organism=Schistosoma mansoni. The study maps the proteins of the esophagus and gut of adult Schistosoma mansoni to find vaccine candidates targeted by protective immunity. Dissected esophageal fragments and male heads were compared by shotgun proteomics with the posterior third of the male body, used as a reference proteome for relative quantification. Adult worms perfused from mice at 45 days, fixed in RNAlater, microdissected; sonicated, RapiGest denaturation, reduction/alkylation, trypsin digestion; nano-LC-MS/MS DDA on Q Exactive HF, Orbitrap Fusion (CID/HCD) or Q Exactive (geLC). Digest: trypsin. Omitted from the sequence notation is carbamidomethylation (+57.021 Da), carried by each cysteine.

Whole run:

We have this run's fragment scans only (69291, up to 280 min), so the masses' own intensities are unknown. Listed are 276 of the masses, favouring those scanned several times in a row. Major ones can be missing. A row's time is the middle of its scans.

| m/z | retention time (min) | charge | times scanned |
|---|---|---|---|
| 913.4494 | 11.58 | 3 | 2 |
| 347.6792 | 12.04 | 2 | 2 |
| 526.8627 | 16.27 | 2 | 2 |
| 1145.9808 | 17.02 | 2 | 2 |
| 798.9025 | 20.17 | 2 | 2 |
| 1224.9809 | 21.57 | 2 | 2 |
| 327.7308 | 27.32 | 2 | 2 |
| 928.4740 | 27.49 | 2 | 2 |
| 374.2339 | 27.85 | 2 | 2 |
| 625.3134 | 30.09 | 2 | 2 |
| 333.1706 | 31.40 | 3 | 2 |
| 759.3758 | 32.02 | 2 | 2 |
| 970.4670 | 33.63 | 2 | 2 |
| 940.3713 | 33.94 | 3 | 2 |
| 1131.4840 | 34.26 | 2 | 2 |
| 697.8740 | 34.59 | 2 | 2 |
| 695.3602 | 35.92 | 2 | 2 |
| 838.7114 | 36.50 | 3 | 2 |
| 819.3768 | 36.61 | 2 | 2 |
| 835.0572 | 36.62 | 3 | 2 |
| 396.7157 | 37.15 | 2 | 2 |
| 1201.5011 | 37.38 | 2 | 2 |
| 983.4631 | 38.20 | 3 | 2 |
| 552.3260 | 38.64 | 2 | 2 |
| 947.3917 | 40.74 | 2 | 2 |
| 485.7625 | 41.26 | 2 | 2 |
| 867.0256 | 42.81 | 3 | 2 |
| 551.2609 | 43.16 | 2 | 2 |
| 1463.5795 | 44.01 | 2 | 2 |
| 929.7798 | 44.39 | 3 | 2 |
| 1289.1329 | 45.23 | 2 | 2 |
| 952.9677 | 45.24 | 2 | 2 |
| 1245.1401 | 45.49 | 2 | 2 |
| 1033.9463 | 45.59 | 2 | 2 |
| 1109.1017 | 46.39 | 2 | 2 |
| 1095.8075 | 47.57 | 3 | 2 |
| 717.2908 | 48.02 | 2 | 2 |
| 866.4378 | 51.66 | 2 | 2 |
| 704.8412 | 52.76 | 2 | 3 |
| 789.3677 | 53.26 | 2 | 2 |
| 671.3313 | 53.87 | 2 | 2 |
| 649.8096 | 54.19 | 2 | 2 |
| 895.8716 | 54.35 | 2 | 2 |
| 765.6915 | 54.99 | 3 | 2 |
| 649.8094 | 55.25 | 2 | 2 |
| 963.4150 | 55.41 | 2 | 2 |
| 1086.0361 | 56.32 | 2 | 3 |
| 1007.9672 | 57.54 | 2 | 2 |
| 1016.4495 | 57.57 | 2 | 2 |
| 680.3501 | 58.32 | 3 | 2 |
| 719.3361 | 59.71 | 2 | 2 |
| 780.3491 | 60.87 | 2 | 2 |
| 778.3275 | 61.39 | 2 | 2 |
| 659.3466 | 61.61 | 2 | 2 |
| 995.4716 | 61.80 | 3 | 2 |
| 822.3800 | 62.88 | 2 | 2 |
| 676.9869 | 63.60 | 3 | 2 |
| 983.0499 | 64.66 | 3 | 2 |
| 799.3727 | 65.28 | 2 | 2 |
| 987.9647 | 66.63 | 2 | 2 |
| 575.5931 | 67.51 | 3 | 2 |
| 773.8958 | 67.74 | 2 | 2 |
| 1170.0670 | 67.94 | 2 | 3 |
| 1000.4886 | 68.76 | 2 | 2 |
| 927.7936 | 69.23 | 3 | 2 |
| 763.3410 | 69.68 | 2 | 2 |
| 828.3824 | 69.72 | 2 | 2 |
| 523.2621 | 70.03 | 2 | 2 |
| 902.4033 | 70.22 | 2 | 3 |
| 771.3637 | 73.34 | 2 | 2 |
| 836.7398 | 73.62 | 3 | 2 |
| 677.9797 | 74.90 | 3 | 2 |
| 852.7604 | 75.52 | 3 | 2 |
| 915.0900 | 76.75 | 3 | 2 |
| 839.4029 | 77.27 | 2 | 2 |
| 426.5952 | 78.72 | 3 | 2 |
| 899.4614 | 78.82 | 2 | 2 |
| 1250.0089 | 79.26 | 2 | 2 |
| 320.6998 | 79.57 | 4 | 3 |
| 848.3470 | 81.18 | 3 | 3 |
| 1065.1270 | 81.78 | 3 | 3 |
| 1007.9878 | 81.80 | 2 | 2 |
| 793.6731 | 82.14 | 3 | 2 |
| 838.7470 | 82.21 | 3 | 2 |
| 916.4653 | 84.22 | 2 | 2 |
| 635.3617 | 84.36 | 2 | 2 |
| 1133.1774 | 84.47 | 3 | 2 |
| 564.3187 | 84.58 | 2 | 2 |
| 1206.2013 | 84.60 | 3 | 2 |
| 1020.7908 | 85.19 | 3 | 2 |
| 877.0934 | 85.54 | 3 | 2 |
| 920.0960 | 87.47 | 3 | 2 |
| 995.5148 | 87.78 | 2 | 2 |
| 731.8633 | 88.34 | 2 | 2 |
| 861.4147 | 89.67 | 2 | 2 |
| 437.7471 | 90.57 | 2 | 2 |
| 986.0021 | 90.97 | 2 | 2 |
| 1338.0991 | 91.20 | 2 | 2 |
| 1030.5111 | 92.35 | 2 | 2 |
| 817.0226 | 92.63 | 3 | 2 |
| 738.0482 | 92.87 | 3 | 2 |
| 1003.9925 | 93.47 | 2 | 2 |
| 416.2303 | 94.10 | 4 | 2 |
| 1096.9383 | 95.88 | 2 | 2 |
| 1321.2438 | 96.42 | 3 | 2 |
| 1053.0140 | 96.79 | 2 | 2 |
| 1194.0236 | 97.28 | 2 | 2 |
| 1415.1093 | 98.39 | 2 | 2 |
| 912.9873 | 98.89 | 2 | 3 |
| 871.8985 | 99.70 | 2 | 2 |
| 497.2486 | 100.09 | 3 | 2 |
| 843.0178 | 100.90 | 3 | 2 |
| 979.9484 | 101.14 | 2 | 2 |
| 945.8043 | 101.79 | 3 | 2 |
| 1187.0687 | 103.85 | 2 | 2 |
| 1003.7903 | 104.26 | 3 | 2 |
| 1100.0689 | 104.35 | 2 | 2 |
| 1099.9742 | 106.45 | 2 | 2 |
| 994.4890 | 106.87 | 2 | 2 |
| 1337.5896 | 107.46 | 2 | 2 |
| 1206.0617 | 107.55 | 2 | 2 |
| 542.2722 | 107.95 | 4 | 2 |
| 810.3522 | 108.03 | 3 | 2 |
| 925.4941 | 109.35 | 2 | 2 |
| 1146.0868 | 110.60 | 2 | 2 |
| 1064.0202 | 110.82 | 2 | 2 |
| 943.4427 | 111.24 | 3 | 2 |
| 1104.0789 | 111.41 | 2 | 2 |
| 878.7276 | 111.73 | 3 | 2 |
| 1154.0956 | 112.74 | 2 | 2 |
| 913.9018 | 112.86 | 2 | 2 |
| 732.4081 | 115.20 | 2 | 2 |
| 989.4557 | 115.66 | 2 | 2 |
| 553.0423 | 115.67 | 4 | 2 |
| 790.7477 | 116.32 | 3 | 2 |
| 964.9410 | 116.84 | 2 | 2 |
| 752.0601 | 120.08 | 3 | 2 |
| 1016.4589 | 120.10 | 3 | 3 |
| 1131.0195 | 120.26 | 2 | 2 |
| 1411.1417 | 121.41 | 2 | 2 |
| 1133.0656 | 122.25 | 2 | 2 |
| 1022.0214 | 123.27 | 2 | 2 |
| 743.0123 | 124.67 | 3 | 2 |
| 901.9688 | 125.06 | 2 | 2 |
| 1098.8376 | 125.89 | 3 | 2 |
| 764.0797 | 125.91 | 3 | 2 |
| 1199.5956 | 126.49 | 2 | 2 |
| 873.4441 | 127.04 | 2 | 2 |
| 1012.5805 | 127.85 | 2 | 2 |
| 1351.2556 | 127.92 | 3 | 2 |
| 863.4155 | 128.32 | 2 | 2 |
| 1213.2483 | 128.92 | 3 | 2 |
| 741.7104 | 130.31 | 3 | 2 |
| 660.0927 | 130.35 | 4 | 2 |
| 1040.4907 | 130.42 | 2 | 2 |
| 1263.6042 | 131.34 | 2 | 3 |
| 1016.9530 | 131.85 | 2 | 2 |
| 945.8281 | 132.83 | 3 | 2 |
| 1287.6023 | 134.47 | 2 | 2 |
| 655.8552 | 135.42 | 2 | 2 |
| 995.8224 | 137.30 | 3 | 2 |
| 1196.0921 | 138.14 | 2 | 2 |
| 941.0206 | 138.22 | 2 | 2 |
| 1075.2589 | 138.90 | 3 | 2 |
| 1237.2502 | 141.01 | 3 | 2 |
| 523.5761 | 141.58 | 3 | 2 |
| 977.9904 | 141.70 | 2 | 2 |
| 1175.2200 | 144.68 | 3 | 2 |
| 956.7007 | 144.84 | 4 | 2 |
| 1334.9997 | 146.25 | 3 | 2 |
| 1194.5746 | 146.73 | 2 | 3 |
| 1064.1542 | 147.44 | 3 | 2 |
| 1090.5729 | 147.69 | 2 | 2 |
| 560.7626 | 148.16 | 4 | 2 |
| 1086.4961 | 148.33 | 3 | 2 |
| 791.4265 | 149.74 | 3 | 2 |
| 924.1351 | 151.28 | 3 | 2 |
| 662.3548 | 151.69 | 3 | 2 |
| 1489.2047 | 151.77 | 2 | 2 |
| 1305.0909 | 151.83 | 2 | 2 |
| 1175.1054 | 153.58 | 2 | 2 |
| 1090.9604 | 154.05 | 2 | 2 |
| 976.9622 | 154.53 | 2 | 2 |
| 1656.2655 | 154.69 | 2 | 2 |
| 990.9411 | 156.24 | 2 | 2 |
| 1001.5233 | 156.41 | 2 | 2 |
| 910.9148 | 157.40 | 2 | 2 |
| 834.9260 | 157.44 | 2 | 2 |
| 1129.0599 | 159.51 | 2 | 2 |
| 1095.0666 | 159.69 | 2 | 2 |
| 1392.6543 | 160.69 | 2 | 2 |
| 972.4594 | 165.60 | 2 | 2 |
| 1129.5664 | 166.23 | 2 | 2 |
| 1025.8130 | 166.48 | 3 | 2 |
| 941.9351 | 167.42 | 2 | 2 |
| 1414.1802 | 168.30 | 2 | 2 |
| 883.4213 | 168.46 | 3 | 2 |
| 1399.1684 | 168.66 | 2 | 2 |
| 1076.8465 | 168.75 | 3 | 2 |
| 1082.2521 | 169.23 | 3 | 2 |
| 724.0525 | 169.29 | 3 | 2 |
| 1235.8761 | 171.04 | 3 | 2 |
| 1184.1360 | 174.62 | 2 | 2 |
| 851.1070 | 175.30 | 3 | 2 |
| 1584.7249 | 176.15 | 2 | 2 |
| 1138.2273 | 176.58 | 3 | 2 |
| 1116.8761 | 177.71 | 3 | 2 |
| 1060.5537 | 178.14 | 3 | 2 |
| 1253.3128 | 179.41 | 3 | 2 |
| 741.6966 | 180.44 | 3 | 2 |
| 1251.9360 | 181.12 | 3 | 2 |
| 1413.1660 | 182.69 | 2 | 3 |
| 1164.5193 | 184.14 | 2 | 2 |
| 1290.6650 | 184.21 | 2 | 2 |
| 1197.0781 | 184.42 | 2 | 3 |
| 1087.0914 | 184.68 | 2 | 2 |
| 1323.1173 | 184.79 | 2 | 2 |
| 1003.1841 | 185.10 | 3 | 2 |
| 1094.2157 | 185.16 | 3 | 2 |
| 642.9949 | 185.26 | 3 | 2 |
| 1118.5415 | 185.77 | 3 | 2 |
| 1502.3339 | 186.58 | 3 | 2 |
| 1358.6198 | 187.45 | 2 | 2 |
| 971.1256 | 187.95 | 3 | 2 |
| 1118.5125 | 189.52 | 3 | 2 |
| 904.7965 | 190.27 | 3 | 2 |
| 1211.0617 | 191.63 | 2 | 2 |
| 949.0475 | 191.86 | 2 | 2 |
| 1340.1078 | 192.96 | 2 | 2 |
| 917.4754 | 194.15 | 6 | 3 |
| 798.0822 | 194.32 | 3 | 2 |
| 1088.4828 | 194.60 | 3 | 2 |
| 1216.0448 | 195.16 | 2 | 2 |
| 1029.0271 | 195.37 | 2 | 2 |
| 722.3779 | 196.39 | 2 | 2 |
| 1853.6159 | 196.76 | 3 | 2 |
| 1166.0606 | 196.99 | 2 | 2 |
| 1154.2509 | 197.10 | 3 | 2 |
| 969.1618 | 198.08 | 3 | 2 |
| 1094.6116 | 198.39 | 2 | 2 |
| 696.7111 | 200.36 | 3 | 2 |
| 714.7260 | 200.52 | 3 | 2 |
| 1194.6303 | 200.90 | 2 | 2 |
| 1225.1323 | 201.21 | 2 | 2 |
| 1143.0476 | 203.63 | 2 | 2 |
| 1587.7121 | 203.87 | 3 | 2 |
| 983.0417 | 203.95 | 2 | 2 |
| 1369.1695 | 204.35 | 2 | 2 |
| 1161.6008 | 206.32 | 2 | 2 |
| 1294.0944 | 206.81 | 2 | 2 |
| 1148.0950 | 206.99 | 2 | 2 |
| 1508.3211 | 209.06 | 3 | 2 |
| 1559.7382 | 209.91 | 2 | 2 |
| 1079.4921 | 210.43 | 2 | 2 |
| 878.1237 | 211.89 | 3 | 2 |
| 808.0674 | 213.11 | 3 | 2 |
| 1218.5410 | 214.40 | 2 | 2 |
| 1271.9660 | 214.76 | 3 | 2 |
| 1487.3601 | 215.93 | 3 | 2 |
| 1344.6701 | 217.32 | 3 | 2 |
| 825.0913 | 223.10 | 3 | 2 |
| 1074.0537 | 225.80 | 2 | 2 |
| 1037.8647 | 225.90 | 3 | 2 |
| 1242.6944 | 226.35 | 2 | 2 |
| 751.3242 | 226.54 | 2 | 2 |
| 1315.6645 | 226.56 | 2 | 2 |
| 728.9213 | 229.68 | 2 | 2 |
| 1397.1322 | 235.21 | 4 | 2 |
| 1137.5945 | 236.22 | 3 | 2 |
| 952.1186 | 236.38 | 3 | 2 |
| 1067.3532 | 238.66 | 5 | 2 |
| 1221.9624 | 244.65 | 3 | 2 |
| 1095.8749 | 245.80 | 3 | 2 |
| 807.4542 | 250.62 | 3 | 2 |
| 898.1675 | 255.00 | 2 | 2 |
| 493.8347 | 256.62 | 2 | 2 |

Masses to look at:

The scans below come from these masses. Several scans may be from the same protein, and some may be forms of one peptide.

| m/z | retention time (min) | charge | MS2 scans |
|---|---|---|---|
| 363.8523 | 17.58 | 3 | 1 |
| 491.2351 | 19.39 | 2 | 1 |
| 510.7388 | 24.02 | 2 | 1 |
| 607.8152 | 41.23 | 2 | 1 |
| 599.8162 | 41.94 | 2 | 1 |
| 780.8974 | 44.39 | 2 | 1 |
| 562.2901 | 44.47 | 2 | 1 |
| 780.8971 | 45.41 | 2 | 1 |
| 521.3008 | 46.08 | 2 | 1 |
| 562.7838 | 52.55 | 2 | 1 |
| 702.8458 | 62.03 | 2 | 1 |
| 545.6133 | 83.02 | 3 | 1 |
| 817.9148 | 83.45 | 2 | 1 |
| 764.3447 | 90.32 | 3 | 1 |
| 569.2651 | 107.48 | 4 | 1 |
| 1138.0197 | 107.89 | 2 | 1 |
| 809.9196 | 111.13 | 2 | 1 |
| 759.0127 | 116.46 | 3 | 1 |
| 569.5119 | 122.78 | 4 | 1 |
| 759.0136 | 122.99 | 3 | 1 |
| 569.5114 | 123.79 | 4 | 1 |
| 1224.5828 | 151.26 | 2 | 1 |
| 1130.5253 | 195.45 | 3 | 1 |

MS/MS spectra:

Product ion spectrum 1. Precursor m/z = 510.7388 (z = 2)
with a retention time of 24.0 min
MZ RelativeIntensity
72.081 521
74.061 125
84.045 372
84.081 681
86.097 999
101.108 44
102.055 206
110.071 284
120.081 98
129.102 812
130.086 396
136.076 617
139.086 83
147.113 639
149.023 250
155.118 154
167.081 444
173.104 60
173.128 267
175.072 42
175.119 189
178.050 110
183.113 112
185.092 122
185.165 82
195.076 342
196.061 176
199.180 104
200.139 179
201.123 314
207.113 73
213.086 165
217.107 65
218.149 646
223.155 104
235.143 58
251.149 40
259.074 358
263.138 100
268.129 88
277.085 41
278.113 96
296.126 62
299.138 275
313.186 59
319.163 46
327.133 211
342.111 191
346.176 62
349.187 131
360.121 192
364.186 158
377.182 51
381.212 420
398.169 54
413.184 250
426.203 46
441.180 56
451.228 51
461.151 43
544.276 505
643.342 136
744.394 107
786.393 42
Top hit: EM[+15.9949]TVYYAK
Conf.: 0.99
Source protein: Mitochondrial-processing peptidase subunit beta (A0A3Q0KC72)
Explained peaks: 129.10: y1-H2O | 84.08: imm. K-NH3 | 218.15: y2 | 147.11: y1 | 136.08: imm. Y | 72.08: imm. V | 544.28: y4 | 381.21: y3 | 130.09: y1-NH3 | 84.05: imm. E-H2O | 259.07: b2-H2O | 201.12: y2-NH3 | 102.06: a1 | 360.12: b3-H2O | 200.14: y2-H2O | 213.09: b2-CH4SO | 364.19: y3-NH3 | 643.34: y5 | 74.06: imm. T | 744.39: y6 | 398.17: int YYA | 426.20: int VYY | 101.11: imm. K | 277.09: b2

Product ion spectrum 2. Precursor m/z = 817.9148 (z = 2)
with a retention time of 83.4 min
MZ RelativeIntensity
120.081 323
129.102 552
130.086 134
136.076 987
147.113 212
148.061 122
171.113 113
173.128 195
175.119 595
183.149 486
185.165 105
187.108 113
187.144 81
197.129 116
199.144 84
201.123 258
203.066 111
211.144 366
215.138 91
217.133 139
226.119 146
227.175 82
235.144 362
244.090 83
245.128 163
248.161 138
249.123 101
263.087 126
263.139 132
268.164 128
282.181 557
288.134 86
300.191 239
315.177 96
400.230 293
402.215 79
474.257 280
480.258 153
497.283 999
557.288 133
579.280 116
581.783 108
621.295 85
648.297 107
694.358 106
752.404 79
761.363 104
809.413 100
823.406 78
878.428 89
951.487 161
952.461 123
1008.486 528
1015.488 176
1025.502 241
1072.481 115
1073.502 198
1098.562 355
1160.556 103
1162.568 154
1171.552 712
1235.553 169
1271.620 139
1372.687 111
Top hit: YVPLFGTVHM[+15.9949]PETK
Conf.: 0.99
Source protein: Mitochondrial-processing peptidase subunit beta (A0A3Q0KC72)
Explained peaks: 136.08: imm. Y | 129.10: y1-H2O | 235.14: a2 | 1098.56: y10-CH4SO | 120.08: imm. F | 474.26: y4 | 147.11: y1 | 1015.49: y9 | 245.13: b2-H2O | 951.49: y9-CH4SO | 1162.57: y10 | 248.16: y2 | 130.09: y1-NH3 | 263.14: b2 | 1372.69: y12 | 581.78: y10++ | 621.30: y5
Apparently also in the isolation window: VSLVYGQM[+15.9949]NEPPGAR, 2+, precursor 817.40. Ions: 175.12: y1 | 187.11: b2 | 300.19: b3 | 400.23: y4 | 497.28: y5 | 1008.49: b9 | 1072.48: y10 | 1235.55: y11

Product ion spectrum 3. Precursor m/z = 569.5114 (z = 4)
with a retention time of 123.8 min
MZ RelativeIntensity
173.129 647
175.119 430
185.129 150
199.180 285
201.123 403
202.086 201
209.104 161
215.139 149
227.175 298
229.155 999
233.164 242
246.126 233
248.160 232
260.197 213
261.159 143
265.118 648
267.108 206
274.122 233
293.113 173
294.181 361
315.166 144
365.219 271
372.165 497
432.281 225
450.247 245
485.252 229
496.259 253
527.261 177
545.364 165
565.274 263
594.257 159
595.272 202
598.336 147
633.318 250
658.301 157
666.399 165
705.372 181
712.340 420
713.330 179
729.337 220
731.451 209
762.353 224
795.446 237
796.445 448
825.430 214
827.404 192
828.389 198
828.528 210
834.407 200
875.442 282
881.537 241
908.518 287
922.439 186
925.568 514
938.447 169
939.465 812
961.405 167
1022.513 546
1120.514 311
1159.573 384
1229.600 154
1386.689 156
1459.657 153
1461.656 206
Top hit: YETEHNN[+0.9840]GVAHFLEHMAFK
Conf.: 0.75
Could also be: YETEHN[+0.9840]NGVAHFLEHMAFK 0.15
Same sequence; the site is what is uncertain.
Source protein: Mitochondrial-processing peptidase subunit beta (A0A3Q0KC72)
Explained peaks (top candidate): 265.12: a2 | 1022.51: y8 | 1159.57: y9 | 294.18: y2 | 875.44: y7 | 365.22: y3 | 496.26: y4 | 633.32: y5 | 762.35: y6 | 527.26: int HFLE | 293.11: b2 | 1386.69: y12

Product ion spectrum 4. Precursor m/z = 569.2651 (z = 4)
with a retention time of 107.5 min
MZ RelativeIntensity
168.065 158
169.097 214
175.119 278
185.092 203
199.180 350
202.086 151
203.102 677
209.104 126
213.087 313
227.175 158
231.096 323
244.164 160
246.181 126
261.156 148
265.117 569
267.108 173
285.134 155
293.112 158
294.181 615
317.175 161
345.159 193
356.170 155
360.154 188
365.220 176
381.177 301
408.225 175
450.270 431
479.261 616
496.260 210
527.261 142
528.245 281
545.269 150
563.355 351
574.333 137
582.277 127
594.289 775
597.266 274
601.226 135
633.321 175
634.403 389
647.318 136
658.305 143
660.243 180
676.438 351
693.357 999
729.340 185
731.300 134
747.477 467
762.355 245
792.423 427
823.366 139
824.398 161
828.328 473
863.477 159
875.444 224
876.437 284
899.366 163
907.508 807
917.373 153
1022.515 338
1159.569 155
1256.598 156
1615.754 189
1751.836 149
Top hit: YETEHNNGVAHFLEHMAFK
Conf.: 0.99
Source protein: Mitochondrial-processing peptidase subunit beta (A0A3Q0KC72)
Explained peaks: 294.18: y2 | 265.12: a2 | 1022.52: y8 | 876.44: y15++ | 762.36: y6 | 875.44: y7 | 496.26: y4 | 365.22: y3 | 633.32: y5 | 293.11: b2 | 1159.57: y9 | 1751.84: y15

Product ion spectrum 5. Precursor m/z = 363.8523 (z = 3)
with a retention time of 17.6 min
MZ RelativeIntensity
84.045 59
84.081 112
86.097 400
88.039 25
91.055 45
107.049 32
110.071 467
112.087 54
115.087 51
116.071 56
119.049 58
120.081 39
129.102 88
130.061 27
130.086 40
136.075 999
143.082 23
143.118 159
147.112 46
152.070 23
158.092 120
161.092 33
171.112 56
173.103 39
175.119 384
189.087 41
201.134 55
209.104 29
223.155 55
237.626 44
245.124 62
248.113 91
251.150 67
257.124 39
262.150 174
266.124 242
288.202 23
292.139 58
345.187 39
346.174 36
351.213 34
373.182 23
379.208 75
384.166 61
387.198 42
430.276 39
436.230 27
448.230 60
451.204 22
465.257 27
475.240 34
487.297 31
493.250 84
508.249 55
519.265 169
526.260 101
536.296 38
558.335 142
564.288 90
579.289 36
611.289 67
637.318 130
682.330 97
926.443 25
Top hit: GAHLNAYTSR
Conf.: 0.99
Source protein: Mitochondrial-processing peptidase subunit beta (A0A3Q0KC72)
Explained peaks: 136.08: imm. Y | 110.07: imm. H | 86.10: imm. L/I | 175.12: y1 | 266.12: b3 | 262.15: y2 | 158.09: y1-NH3 | 526.26: y4 | 248.11: b3-H2O | 564.29: b6 | 493.25: b5 | 379.21: b4 | 251.15: int HL | 245.12: y2-NH3 | 223.16: int HL-CO | 508.25: y4-H2O | 112.09: imm. R-NH3 | 189.09: int TS | 345.19: y3-H2O | 536.30: a6 | 579.29: y5-H2O | 346.17: y3-NH3 | 475.24: b5-H2O | 351.21: a4 | 161.09: int TS-CO | 209.10: int AH | 465.26: a5 | 436.23: int AHLN

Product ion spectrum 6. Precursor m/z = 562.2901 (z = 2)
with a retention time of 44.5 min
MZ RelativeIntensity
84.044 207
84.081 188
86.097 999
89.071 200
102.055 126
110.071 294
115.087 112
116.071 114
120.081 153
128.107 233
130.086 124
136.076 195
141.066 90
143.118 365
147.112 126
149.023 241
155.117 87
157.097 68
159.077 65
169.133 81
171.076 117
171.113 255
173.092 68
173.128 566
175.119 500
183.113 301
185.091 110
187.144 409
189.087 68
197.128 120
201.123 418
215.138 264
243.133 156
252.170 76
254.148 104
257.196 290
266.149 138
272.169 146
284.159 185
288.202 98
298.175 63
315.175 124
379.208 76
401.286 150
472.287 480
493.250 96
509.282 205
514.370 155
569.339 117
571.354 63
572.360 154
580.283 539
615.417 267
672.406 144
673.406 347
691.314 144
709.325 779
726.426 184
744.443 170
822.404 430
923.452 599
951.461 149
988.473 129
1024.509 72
Top hit: VTTLESNGFR
Conf.: 0.99
Source protein: Mitochondrial-processing peptidase subunit beta (A0A3Q0KC72)
Explained peaks: 86.10: imm. L/I | 709.33: y6 | 923.45: y8 | 173.13: a2 | 580.28: y5 | 175.12: y1 | 822.40: y7 | 201.12: b2 | 187.14: int TL-CO | 183.11: b2-H2O | 215.14: int TL | 84.04: imm. E-H2O | 284.16: b3-H2O | 243.13: int LE | 120.08: imm. F | 691.31: y6-H2O | 102.06: imm. E | 197.13: int TL-H2O | 493.25: y4 | 379.21: y3 | 1024.51: y9

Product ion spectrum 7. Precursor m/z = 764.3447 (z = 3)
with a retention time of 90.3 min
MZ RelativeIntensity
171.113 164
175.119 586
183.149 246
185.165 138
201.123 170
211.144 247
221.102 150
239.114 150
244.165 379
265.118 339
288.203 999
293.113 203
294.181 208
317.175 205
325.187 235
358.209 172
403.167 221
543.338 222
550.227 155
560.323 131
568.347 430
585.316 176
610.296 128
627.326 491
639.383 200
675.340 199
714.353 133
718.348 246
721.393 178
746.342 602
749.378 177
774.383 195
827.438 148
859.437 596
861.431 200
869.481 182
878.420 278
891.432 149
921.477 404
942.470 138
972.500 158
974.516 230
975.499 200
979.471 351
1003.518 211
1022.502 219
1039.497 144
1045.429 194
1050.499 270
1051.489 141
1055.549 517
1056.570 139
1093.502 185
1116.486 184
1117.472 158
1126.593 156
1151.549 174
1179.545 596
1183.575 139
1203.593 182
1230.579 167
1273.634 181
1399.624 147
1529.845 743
Top hit: no peptide assigned

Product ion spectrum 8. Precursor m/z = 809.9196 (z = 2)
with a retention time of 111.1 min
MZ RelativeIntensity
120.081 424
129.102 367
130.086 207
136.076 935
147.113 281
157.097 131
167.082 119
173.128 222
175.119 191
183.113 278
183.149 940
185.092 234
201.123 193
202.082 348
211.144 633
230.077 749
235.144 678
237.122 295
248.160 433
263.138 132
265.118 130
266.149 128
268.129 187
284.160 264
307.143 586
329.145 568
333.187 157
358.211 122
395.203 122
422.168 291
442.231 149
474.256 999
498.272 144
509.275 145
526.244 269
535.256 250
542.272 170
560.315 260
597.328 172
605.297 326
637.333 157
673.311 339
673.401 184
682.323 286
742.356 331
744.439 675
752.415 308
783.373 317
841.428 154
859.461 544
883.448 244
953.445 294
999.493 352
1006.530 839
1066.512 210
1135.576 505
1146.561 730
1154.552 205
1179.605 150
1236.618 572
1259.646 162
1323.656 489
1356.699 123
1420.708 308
Relative to scan 2, the neutral mass is about 15.99 Da lighter. The peaks in common include scan 2's b2, y1, y2 and y4. Moved by the same mass: that scan's y5 to 605.30, y9 to 999.49, y10 to 1146.56, y12 to 1356.70.
Top hit: YVPLFGTVHMPETK
Conf.: 0.99
Source protein: Mitochondrial-processing peptidase subunit beta (A0A3Q0KC72)
Explained peaks: 474.26: y4 | 136.08: imm. Y | 1146.56: y10 | 235.14: a2 | 248.16: y2 | 120.08: imm. F | 129.10: y1-H2O | 999.49: y9 | 742.36: y6 | 605.30: y5 | 147.11: y1 | 130.09: y1-NH3 | 1259.65: y11 | 841.43: y7 | 263.14: b2 | 1356.70: y12 | 358.21: int PLF | 395.20: int GTVH
Apparently also in the isolation window: VTTYSNGLTFLDCK, 2+, precursor 809.89. Ions: 201.12: b2 | 307.14: y2 | 422.17: y3 | 535.26: y4 | 682.32: y5 | 783.37: y6 | 1154.55: y10

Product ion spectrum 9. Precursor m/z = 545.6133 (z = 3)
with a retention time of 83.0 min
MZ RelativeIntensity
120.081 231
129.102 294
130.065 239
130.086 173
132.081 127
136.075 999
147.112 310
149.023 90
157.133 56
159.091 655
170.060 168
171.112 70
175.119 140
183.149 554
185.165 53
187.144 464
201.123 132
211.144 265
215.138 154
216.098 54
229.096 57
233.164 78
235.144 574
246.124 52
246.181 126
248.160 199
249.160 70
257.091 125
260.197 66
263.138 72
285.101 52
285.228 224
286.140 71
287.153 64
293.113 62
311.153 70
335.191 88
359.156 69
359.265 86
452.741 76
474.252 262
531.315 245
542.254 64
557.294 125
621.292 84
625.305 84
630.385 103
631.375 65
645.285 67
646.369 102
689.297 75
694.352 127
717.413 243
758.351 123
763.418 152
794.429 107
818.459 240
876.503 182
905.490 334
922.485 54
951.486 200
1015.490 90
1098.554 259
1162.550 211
The same neutral mass as scan 2, at another charge and at about the same time. The peaks in common include scan 2's b2, y1, y2, y4, y5, y9 and y10.
Top hit: YVPLFGTVHM[+15.9949]PETK
Conf.: 0.99
Source protein: Mitochondrial-processing peptidase subunit beta (A0A3Q0KC72)
Explained peaks: 136.08: imm. Y | 235.14: a2 | 147.11: y1 | 129.10: y1-H2O | 474.25: y4 | 1098.55: y10-CH4SO | 120.08: imm. F | 1162.55: y10 | 951.49: y9-CH4SO | 248.16: y2 | 130.09: y1-NH3 | 694.35: y6-CH4SO | 557.29: y5-CH4SO | 758.35: y6 | 1015.49: y9 | 621.29: y5 | 263.14: b2 | 311.15: y5++
Apparently also in the isolation window: WSTSVGDIVK, 2+, precursor 546.29. Ions: 246.18: y2 | 359.27: y3 | 531.32: y5 | 630.39: y6 | 717.41: y7 | 818.46: y8 | 905.49: y9

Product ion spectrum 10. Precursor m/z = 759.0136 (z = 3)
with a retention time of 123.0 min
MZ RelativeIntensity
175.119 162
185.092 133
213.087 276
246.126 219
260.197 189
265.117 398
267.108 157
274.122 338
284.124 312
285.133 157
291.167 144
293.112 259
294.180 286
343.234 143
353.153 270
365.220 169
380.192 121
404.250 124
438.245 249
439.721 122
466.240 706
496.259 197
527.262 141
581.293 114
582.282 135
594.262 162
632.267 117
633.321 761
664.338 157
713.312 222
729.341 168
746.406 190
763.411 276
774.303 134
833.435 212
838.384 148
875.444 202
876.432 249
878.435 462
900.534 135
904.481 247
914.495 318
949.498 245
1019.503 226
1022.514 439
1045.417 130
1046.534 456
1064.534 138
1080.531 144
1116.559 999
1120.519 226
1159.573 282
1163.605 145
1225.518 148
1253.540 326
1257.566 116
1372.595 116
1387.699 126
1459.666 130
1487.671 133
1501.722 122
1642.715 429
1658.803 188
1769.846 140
Relative to scan 4, the neutral mass is about 0.99 Da heavier. Shared peaks include scan 4's b2, y2, y3, y4, y5, y7, y8 and y9.
Top hit: YETEHNN[+0.9840]GVAHFLEHMAFK
Conf.: 0.90
Source protein: Mitochondrial-processing peptidase subunit beta (A0A3Q0KC72)
Explained peaks: 633.32: y5 | 1022.51: y8 | 1642.72: b14 | 265.12: a2 | 294.18: y2 | 1159.57: y9 | 293.11: b2 | 875.44: y7 | 496.26: y4 | 365.22: y3 | 527.26: int HFLE | 774.30: b6 | 1045.42: b9 | 1501.72: y13 | 380.19: int LEH

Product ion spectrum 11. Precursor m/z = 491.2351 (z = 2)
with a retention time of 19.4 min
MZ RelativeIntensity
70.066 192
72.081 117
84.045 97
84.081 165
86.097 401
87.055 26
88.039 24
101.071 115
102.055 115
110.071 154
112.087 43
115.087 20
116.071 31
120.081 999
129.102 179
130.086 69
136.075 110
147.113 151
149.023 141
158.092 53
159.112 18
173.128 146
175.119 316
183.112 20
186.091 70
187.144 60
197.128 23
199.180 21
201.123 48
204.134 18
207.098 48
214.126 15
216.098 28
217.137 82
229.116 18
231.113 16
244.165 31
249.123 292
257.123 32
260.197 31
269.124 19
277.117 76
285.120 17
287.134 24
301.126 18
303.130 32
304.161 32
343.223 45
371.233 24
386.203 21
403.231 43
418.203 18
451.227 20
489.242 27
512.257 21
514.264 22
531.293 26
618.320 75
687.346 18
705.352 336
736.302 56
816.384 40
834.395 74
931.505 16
Top hit: FESSQVER
Conf.: 0.99
Source protein: Mitochondrial-processing peptidase subunit beta (A0A3Q0KC72)
Explained peaks: 120.08: imm. F | 705.35: y6 | 175.12: y1 | 249.12: a2 | 72.08: imm. V | 102.06: imm. E | 101.07: imm. Q | 84.05: imm. E-H2O | 277.12: b2 | 618.32: y5 | 834.40: y7 | 158.09: y1-NH3 | 201.12: int VE-CO | 112.09: imm. R-NH3 | 403.23: y3 | 816.38: y7-H2O | 304.16: y2 | 303.13: int SSQ | 216.10: int SQ | 531.29: y4 | 287.13: y2-NH3 | 514.26: y4-NH3 | 386.20: y3-NH3 | 229.12: int VE | 687.35: y6-H2O | 285.12: int SSQ-H2O

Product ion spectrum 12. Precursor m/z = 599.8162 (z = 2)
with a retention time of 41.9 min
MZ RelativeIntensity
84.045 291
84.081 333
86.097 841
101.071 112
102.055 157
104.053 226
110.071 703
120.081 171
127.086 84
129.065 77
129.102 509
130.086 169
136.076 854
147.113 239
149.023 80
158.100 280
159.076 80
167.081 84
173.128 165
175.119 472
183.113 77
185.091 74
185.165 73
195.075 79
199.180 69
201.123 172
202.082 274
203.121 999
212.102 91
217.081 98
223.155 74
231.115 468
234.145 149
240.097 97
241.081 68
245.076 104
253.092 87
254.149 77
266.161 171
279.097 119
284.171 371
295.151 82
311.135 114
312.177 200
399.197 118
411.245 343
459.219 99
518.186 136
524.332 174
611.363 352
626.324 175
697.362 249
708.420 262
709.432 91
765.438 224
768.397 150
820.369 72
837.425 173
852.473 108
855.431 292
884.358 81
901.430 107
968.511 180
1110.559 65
Top hit: MVLSAAGGIDHK
Conf.: 0.99
Source protein: Mitochondrial-processing peptidase subunit beta (A0A3Q0KC72)
Explained peaks: 203.12: a2 | 86.10: imm. L/I | 110.07: imm. H | 129.10: y1-H2O | 231.12: b2 | 284.17: y2 | 84.08: imm. K-NH3 | 855.43: y9 | 697.36: y7 | 147.11: y1 | 104.05: imm. M | 968.51: y10 | 626.32: y6 | 837.43: y9-H2O | 266.16: y2-H2O | 130.09: y1-NH3 | 768.40: y8 | 399.20: y3

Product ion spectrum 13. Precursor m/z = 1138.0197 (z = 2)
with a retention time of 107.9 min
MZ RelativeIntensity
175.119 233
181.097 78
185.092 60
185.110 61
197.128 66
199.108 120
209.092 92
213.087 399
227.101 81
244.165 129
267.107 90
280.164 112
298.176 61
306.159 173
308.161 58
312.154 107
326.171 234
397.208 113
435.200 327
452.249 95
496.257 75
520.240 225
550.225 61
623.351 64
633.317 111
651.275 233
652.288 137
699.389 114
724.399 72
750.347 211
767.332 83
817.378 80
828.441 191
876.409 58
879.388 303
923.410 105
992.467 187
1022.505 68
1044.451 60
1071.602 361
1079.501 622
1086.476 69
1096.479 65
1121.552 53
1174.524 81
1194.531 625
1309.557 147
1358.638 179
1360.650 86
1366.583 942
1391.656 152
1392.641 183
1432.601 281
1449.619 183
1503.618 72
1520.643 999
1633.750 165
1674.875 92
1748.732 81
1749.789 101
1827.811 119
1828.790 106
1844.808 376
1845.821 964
Top hit: YETEHNNGVAHFLEHMAFK picked at isotope +1
Conf.: 0.60
Source protein: Mitochondrial-processing peptidase subunit beta (A0A3Q0KC72), if the peptide is right
Explained peaks: 633.32: y5 | 496.26: y4 | 1022.51: y8 | 1044.45: b9 | 876.41: y15++

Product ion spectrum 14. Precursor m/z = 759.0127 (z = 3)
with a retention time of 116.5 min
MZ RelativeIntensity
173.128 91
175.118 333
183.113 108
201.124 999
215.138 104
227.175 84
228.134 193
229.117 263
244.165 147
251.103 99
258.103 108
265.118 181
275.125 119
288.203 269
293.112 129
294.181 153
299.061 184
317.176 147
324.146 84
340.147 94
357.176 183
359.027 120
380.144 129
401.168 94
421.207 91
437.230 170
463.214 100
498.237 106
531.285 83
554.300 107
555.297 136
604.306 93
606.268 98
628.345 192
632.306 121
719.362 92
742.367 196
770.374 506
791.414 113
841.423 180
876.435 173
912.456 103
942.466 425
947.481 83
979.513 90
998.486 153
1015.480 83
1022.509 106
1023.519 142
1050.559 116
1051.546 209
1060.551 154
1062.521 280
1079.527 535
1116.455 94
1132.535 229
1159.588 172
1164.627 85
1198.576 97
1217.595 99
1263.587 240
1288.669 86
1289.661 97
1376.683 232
Top hit: YETEHNN[+0.9840]GVAHFLEHMAFK
Conf.: 0.45
Could also be: YETEHN[+0.9840]NGVAHFLEHMAFK 0.10
Same sequence; the site is what is uncertain.
Source protein: Mitochondrial-processing peptidase subunit beta (A0A3Q0KC72), if the peptide is right
Explained peaks (top candidate): 265.12: a2 | 294.18: y2 | 293.11: b2 | 183.11: y3++ | 1022.51: y8 | 1116.46: b10

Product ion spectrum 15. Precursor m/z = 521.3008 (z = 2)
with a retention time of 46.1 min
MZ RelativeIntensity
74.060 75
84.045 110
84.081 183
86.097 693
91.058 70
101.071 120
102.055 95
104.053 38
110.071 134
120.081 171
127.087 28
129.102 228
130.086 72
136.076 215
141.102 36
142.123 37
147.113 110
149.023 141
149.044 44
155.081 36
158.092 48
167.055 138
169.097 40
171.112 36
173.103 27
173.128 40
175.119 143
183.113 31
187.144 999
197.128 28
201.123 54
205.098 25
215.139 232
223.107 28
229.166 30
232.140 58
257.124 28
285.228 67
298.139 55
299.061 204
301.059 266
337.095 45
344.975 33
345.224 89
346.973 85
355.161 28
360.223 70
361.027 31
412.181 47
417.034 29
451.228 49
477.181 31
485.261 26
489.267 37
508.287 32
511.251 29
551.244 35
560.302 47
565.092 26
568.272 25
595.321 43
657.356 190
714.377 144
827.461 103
Top hit: TILGPAENVK
Conf.: 0.99
Source protein: Mitochondrial-processing peptidase subunit beta (A0A3Q0KC72)
Explained peaks: 187.14: a2 | 86.10: imm. L/I | 215.14: b2 | 129.10: y1-H2O | 657.36: y6 | 84.08: imm. K-NH3 | 714.38: y7 | 147.11: y1 | 84.05: imm. E-H2O | 827.46: y8 | 102.06: imm. E | 74.06: a1 | 130.09: y1-NH3 | 360.22: y3 | 298.14: int PAE | 560.30: y5 | 412.18: int PAEN | 169.10: int PA | 489.27: y4 | 141.10: int PA-CO | 155.08: int GP | 171.11: int LG | 511.25: int PAENV | 127.09: int GP-CO | 197.13: b2-H2O | 355.16: int GPAE

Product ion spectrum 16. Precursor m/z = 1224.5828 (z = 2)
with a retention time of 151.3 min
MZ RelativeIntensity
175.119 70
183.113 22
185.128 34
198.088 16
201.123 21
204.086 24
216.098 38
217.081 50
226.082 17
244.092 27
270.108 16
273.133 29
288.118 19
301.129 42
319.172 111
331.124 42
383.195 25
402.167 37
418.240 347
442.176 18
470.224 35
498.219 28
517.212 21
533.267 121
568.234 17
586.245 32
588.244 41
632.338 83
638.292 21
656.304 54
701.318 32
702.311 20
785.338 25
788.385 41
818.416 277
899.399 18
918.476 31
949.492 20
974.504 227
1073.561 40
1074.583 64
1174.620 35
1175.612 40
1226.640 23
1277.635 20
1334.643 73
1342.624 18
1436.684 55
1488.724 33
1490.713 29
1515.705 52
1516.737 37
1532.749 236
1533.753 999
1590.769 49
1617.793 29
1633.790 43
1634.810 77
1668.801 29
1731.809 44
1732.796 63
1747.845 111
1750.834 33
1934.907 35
Top hit: IASENWNTPTCTVGVWVDVGSR
Conf.: 0.99
Source protein: Mitochondrial-processing peptidase subunit beta (A0A3Q0KC72)
Explained peaks: 418.24: y4 | 818.42: y7 | 1532.75: y14 | 974.50: y9 | 533.27: y5 | 319.17: y3 | 1747.85: y16 | 632.34: y6 | 1334.64: y12 | 175.12: y1 | 217.08: int SE | 1633.79: y15 | 301.13: int NW | 331.12: int SEN | 216.10: int NT | 1174.62: y11 | 185.13: b2 | 701.32: b6 | 273.13: int NW-CO | 498.22: b5-NH3 | 244.09: int EN | 383.20: b4-H2O | 183.11: int TV-H2O | 201.12: int TV | 288.12: int ASE | 226.08: int EN-H2O | 198.09: int NT-H2O | 270.11: int ASE-H2O

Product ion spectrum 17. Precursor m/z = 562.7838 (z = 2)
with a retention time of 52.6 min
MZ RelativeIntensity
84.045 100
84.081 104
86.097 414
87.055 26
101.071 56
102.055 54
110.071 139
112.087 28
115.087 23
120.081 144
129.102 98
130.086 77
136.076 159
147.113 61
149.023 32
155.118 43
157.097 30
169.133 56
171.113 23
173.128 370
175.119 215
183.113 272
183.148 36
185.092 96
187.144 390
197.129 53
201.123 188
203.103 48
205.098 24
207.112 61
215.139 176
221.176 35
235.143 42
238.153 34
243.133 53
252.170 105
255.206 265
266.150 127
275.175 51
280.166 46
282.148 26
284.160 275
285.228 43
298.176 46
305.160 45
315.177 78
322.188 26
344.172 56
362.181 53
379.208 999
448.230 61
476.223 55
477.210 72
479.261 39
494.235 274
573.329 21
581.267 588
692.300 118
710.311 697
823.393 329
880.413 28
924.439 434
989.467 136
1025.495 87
Against scan 6, the neutral mass is about 0.99 Da heavier. Shared peaks include that scan's b2, y1 and y3. Moved by the same mass: that scan's y4 to 494.24, y5 to 581.27, y6 to 710.31, y7 to 823.39, y8 to 924.44.
Top hit: VTTLESN[+0.9840]GFR
Conf.: 0.99
Source protein: Mitochondrial-processing peptidase subunit beta (A0A3Q0KC72)
Explained peaks: 379.21: y3 | 710.31: y6 | 581.27: y5 | 924.44: y8 | 86.10: imm. L/I | 187.14: int TL-CO | 173.13: a2 | 823.39: y7 | 284.16: b3-H2O | 494.24: y4 | 183.11: b2-H2O | 175.12: y1 | 201.12: b2 | 215.14: int TL | 120.08: imm. F | 692.30: y6-H2O | 84.05: imm. E-H2O | 185.09: int TT-H2O | 1025.50: y9 | 477.21: y4-NH3 | 476.22: y4-H2O | 102.06: imm. E | 243.13: int LE | 197.13: int TL-H2O | 362.18: y3-NH3 | 203.10: int TT | 305.16: y2-NH3 | 112.09: imm. R-NH3 | 322.19: y2 | 205.10: int GF

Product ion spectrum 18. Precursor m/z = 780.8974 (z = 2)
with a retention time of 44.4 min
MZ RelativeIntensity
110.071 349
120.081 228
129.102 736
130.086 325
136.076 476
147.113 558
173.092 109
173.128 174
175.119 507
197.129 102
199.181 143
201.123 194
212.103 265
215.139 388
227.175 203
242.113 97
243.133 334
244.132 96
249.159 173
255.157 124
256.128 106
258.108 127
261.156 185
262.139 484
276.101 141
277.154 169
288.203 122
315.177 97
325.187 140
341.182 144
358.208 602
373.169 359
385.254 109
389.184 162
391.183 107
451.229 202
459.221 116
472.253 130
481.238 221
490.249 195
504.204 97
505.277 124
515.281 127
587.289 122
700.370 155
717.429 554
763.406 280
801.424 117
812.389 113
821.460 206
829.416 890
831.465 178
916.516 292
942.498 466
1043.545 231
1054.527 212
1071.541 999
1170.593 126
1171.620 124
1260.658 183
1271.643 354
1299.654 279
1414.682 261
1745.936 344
Top hit: RSQQSLELEVEDK
Conf.: 0.99
Source protein: Mitochondrial-processing peptidase subunit beta (A0A3Q0KC72)
Explained peaks: 1071.54: b9 | 829.42: b7 | 129.10: y1-H2O | 147.11: y1 | 262.14: y2 | 942.50: b8 | 373.17: y3-H2O | 130.09: y1-NH3 | 1299.65: b11 | 1414.68: b12 | 1043.55: a9 | 490.25: y4 | 700.37: b6 | 587.29: b5 | 801.42: a7 | 812.39: b7-NH3 | 391.18: y3 | 244.13: y2-H2O

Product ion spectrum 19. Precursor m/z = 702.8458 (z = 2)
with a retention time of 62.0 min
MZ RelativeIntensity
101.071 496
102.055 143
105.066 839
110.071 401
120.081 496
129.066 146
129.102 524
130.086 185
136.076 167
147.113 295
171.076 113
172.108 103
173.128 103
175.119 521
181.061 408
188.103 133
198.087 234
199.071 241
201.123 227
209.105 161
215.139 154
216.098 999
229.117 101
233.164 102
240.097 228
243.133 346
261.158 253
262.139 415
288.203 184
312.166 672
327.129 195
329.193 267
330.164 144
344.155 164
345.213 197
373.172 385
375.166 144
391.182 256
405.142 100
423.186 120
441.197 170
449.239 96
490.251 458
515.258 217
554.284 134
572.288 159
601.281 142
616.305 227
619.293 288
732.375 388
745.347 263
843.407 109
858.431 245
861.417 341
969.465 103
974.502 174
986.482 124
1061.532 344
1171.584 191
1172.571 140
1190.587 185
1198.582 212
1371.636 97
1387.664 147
Compared with scan 18, the neutral mass is about 156.10 Da lighter. The peaks in common include that scan's y1, y2, y3 and y4.
Top hit: SQQSLELEVEDK
Conf.: 0.99
Source protein: Mitochondrial-processing peptidase subunit beta (A0A3Q0KC72)
Explained peaks: 216.10: b2 | 129.10: y1-H2O | 101.07: imm. Q | 490.25: y4 | 262.14: y2 | 732.38: y6 | 373.17: y3-H2O | 1061.53: y9 | 861.42: y7 | 147.11: y1 | 619.29: y5 | 391.18: y3 | 199.07: b2-NH3 | 198.09: b2-H2O | 327.13: b3-NH3 | 1171.58: y10-H2O | 130.09: y1-NH3 | 974.50: y8 | 344.16: b3 | 330.16: int SLE | 102.06: imm. E | 601.28: y5-H2O | 1172.57: y10-NH3 | 188.10: a2 | 843.41: y7-H2O

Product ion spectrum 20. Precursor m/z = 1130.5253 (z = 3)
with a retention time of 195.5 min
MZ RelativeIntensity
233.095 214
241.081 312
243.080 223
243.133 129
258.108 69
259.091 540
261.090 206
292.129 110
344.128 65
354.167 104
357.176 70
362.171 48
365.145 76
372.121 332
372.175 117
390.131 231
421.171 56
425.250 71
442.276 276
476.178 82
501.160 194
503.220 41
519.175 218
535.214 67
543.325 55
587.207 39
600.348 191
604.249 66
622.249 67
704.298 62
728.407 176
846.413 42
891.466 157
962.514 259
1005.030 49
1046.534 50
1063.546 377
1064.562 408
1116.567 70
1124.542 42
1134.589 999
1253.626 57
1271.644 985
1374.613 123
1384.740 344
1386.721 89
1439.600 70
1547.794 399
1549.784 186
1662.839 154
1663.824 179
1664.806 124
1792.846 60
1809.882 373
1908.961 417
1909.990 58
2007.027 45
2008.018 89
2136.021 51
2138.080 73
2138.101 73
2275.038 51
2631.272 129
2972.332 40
Top hit: EMEEIESNYQEVVFDYLHATAYQGTPLGR
Conf.: 0.99
Source protein: Mitochondrial-processing peptidase subunit beta (A0A3Q0KC72)
Explained peaks: 1134.59: y11 | 1271.64: y12 | 259.09: int EE | 1908.96: y17 | 1547.79: y14 | 1063.55: y10 | 1809.88: y16 | 1384.74: y13 | 372.12: b3-H2O | 241.08: int EE-H2O | 442.28: y4 | 962.51: y9 | 390.13: b3 | 243.08: b2-H2O | 519.18: b4 | 233.10: a2 | 261.09: b2 | 501.16: b4-H2O | 600.35: y6 | 728.41: y7 | 891.47: y8 | 1662.84: y15 | 243.13: int EI | 372.18: int EEI | 292.13: int YQ | 354.17: int EEI-H2O | 2008.02: y18 | 365.15: int SNY | 425.25: y4-NH3 | 357.18: int QEV | 1116.57: y11-H2O | 258.11: int QE | 535.21: int NYQE | 1792.85: y16-NH3 | 1253.63: y12-H2O | 421.17: int YQE | 543.33: y5 | 1046.53: y10-NH3 | 362.17: int VFD | 1124.54: p-H2O+++ | 503.22: int MEEI

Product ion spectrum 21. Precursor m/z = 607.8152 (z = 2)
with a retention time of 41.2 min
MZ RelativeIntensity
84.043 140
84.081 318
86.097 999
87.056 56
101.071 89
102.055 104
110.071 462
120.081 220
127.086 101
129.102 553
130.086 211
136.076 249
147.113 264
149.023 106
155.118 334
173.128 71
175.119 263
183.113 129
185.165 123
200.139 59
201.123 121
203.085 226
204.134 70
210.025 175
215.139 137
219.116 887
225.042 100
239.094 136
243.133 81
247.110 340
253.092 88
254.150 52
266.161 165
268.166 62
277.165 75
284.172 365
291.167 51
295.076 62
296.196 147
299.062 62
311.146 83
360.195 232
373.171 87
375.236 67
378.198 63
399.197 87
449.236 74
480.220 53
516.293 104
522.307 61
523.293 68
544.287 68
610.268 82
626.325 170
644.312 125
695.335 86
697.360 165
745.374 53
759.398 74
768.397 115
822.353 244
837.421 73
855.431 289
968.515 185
Relative to scan 12, this peptide measures about 16.00 Da heavier. The peaks in common include scan 12's y1, y2, y3, y6, y7, y8, y9 and y10. Moved by the same mass: that scan's b2 to 247.11.
Top hit: M[+15.9949]VLSAAGGIDHK
Conf.: 0.99
Source protein: Mitochondrial-processing peptidase subunit beta (A0A3Q0KC72)
Explained peaks: 86.10: imm. L/I | 219.12: a2 | 129.10: y1-H2O | 110.07: imm. H | 284.17: y2 | 247.11: b2 | 84.08: imm. K-NH3 | 855.43: y9 | 147.11: y1 | 360.20: b3 | 130.09: y1-NH3 | 968.52: y10 | 626.33: y6 | 697.36: y7 | 266.16: y2-H2O | 296.20: b3-CH4SO | 183.11: b2-CH4SO | 201.12: int LS | 768.40: y8 | 253.09: int DH | 399.20: y3 | 837.42: y9-H2O | 173.13: int LS-CO

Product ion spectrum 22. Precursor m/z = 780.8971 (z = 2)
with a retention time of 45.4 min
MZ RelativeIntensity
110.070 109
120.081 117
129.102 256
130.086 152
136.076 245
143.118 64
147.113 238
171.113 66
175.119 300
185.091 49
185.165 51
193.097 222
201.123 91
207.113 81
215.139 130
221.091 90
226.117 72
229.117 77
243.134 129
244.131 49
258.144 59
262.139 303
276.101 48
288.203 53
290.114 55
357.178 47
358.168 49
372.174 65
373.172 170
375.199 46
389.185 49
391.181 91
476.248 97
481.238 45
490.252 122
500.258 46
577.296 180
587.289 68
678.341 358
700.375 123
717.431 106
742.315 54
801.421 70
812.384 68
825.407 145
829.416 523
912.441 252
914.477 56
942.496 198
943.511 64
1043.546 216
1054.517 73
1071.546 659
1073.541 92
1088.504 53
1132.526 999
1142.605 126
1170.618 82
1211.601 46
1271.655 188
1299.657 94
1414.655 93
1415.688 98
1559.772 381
The same precursor as scan 18. Recurring here: that scan's b7, b8, b9, b11, y1, y2, y3 and y4.
Top hit: RSQQSLELEVEDK
Conf.: 0.99
Source protein: Mitochondrial-processing peptidase subunit beta (A0A3Q0KC72)
Explained peaks: 1071.55: b9 | 829.42: b7 | 262.14: y2 | 129.10: y1-H2O | 147.11: y1 | 1043.55: a9 | 942.50: b8 | 1271.66: a11 | 577.30: b10-NH3++ | 373.17: y3-H2O | 130.09: y1-NH3 | 700.38: b6 | 490.25: y4 | 1299.66: b11 | 391.18: y3 | 1170.62: b10 | 1054.52: b9-NH3 | 801.42: a7 | 587.29: b5 | 812.38: b7-NH3 | 372.17: int ELE | 244.13: y2-H2O | 500.26: b4

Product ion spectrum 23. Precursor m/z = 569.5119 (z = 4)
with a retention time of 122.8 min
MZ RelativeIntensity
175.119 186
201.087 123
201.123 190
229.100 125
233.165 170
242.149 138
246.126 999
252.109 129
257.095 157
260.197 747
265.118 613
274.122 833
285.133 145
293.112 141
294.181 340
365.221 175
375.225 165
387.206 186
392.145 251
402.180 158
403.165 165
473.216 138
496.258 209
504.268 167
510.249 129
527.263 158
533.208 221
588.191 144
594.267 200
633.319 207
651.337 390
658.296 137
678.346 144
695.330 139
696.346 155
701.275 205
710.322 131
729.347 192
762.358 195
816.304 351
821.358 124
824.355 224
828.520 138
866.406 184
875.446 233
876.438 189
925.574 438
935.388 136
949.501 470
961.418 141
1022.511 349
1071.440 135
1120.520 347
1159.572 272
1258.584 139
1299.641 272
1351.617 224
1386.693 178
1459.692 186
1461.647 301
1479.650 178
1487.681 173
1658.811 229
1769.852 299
The same neutral mass as scan 10, in a different charge state and at about the same time. Shared peaks include scan 10's b2, y2, y3, y4, y5, y7, y8 and y9.
Top hit: YETEHNN[+0.9840]GVAHFLEHMAFK
Conf.: 0.70
Could also be: YETEHN[+0.9840]NGVAHFLEHMAFK 0.10; YETEHNNGVAHFLEHMAFK picked at isotope +1 0.10
Source protein: Mitochondrial-processing peptidase subunit beta (A0A3Q0KC72)
Explained peaks (top candidate): 265.12: a2 | 1022.51: y8 | 294.18: y2 | 1159.57: y9 | 875.45: y7 | 496.26: y4 | 633.32: y5 | 762.36: y6 | 1386.69: y12 | 365.22: y3 | 293.11: b2

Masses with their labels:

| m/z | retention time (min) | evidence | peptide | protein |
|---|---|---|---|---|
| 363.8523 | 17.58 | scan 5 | GAHLNAYTSR | Mitochondrial-processing peptidase subunit beta (A0A3Q0KC72) |
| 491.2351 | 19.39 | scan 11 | FESSQVER | Mitochondrial-processing peptidase subunit beta (A0A3Q0KC72) |
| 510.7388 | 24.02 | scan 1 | EM[+15.9949]TVYYAK | Mitochondrial-processing peptidase subunit beta (A0A3Q0KC72) |
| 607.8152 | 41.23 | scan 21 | M[+15.9949]VLSAAGGIDHK | Mitochondrial-processing peptidase subunit beta (A0A3Q0KC72) |
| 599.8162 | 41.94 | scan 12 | MVLSAAGGIDHK | Mitochondrial-processing peptidase subunit beta (A0A3Q0KC72) |
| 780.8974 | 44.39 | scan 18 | RSQQSLELEVEDK | Mitochondrial-processing peptidase subunit beta (A0A3Q0KC72) |
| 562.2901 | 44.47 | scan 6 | VTTLESNGFR | Mitochondrial-processing peptidase subunit beta (A0A3Q0KC72) |
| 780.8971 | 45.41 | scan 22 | RSQQSLELEVEDK | Mitochondrial-processing peptidase subunit beta (A0A3Q0KC72) |
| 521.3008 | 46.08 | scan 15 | TILGPAENVK | Mitochondrial-processing peptidase subunit beta (A0A3Q0KC72) |
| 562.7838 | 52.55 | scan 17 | VTTLESN[+0.9840]GFR | Mitochondrial-processing peptidase subunit beta (A0A3Q0KC72) |
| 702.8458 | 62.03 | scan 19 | SQQSLELEVEDK | Mitochondrial-processing peptidase subunit beta (A0A3Q0KC72) |
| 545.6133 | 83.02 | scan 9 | YVPLFGTVHM[+15.9949]PETK | Mitochondrial-processing peptidase subunit beta (A0A3Q0KC72) |
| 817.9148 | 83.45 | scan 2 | YVPLFGTVHM[+15.9949]PETK | Mitochondrial-processing peptidase subunit beta (A0A3Q0KC72) |
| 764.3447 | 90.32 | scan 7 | not assigned | - |
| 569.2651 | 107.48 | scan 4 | YETEHNNGVAHFLEHMAFK | Mitochondrial-processing peptidase subunit beta (A0A3Q0KC72) |
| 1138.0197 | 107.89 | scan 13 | YETEHNNGVAHFLEHMAFK picked at isotope +1 (uncertain) | Mitochondrial-processing peptidase subunit beta (A0A3Q0KC72), if the peptide is right |
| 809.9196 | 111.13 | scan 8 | YVPLFGTVHMPETK | Mitochondrial-processing peptidase subunit beta (A0A3Q0KC72) |
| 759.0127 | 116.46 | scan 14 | YETEHNN[+0.9840]GVAHFLEHMAFK (only a guess) | Mitochondrial-processing peptidase subunit beta (A0A3Q0KC72), if the peptide is right |
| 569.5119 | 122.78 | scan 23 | YETEHNN[+0.9840]GVAHFLEHMAFK (modification uncertain) | Mitochondrial-processing peptidase subunit beta (A0A3Q0KC72) |
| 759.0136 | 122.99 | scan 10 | YETEHNN[+0.9840]GVAHFLEHMAFK | Mitochondrial-processing peptidase subunit beta (A0A3Q0KC72) |
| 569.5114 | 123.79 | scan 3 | YETEHNN[+0.9840]GVAHFLEHMAFK (site uncertain) | Mitochondrial-processing peptidase subunit beta (A0A3Q0KC72) |
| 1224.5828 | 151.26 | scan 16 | IASENWNTPTCTVGVWVDVGSR | Mitochondrial-processing peptidase subunit beta (A0A3Q0KC72) |
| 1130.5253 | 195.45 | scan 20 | EMEEIESNYQEVVFDYLHATAYQGTPLGR | Mitochondrial-processing peptidase subunit beta (A0A3Q0KC72) |

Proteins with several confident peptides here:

- Scans 1, 2, 3, 4, 5, 6, 8, 9, 10, 11, 12, 15, 16, 17, 18, 19, 20, 21, 22 and 23: 12 peptides of Mitochondrial-processing peptidase subunit beta (A0A3Q0KC72). These scans cover residues 28-92, 97-127, 149-156, 164-202 and 222-233 of its 474 residues. Scans 13 and 14 may belong here too.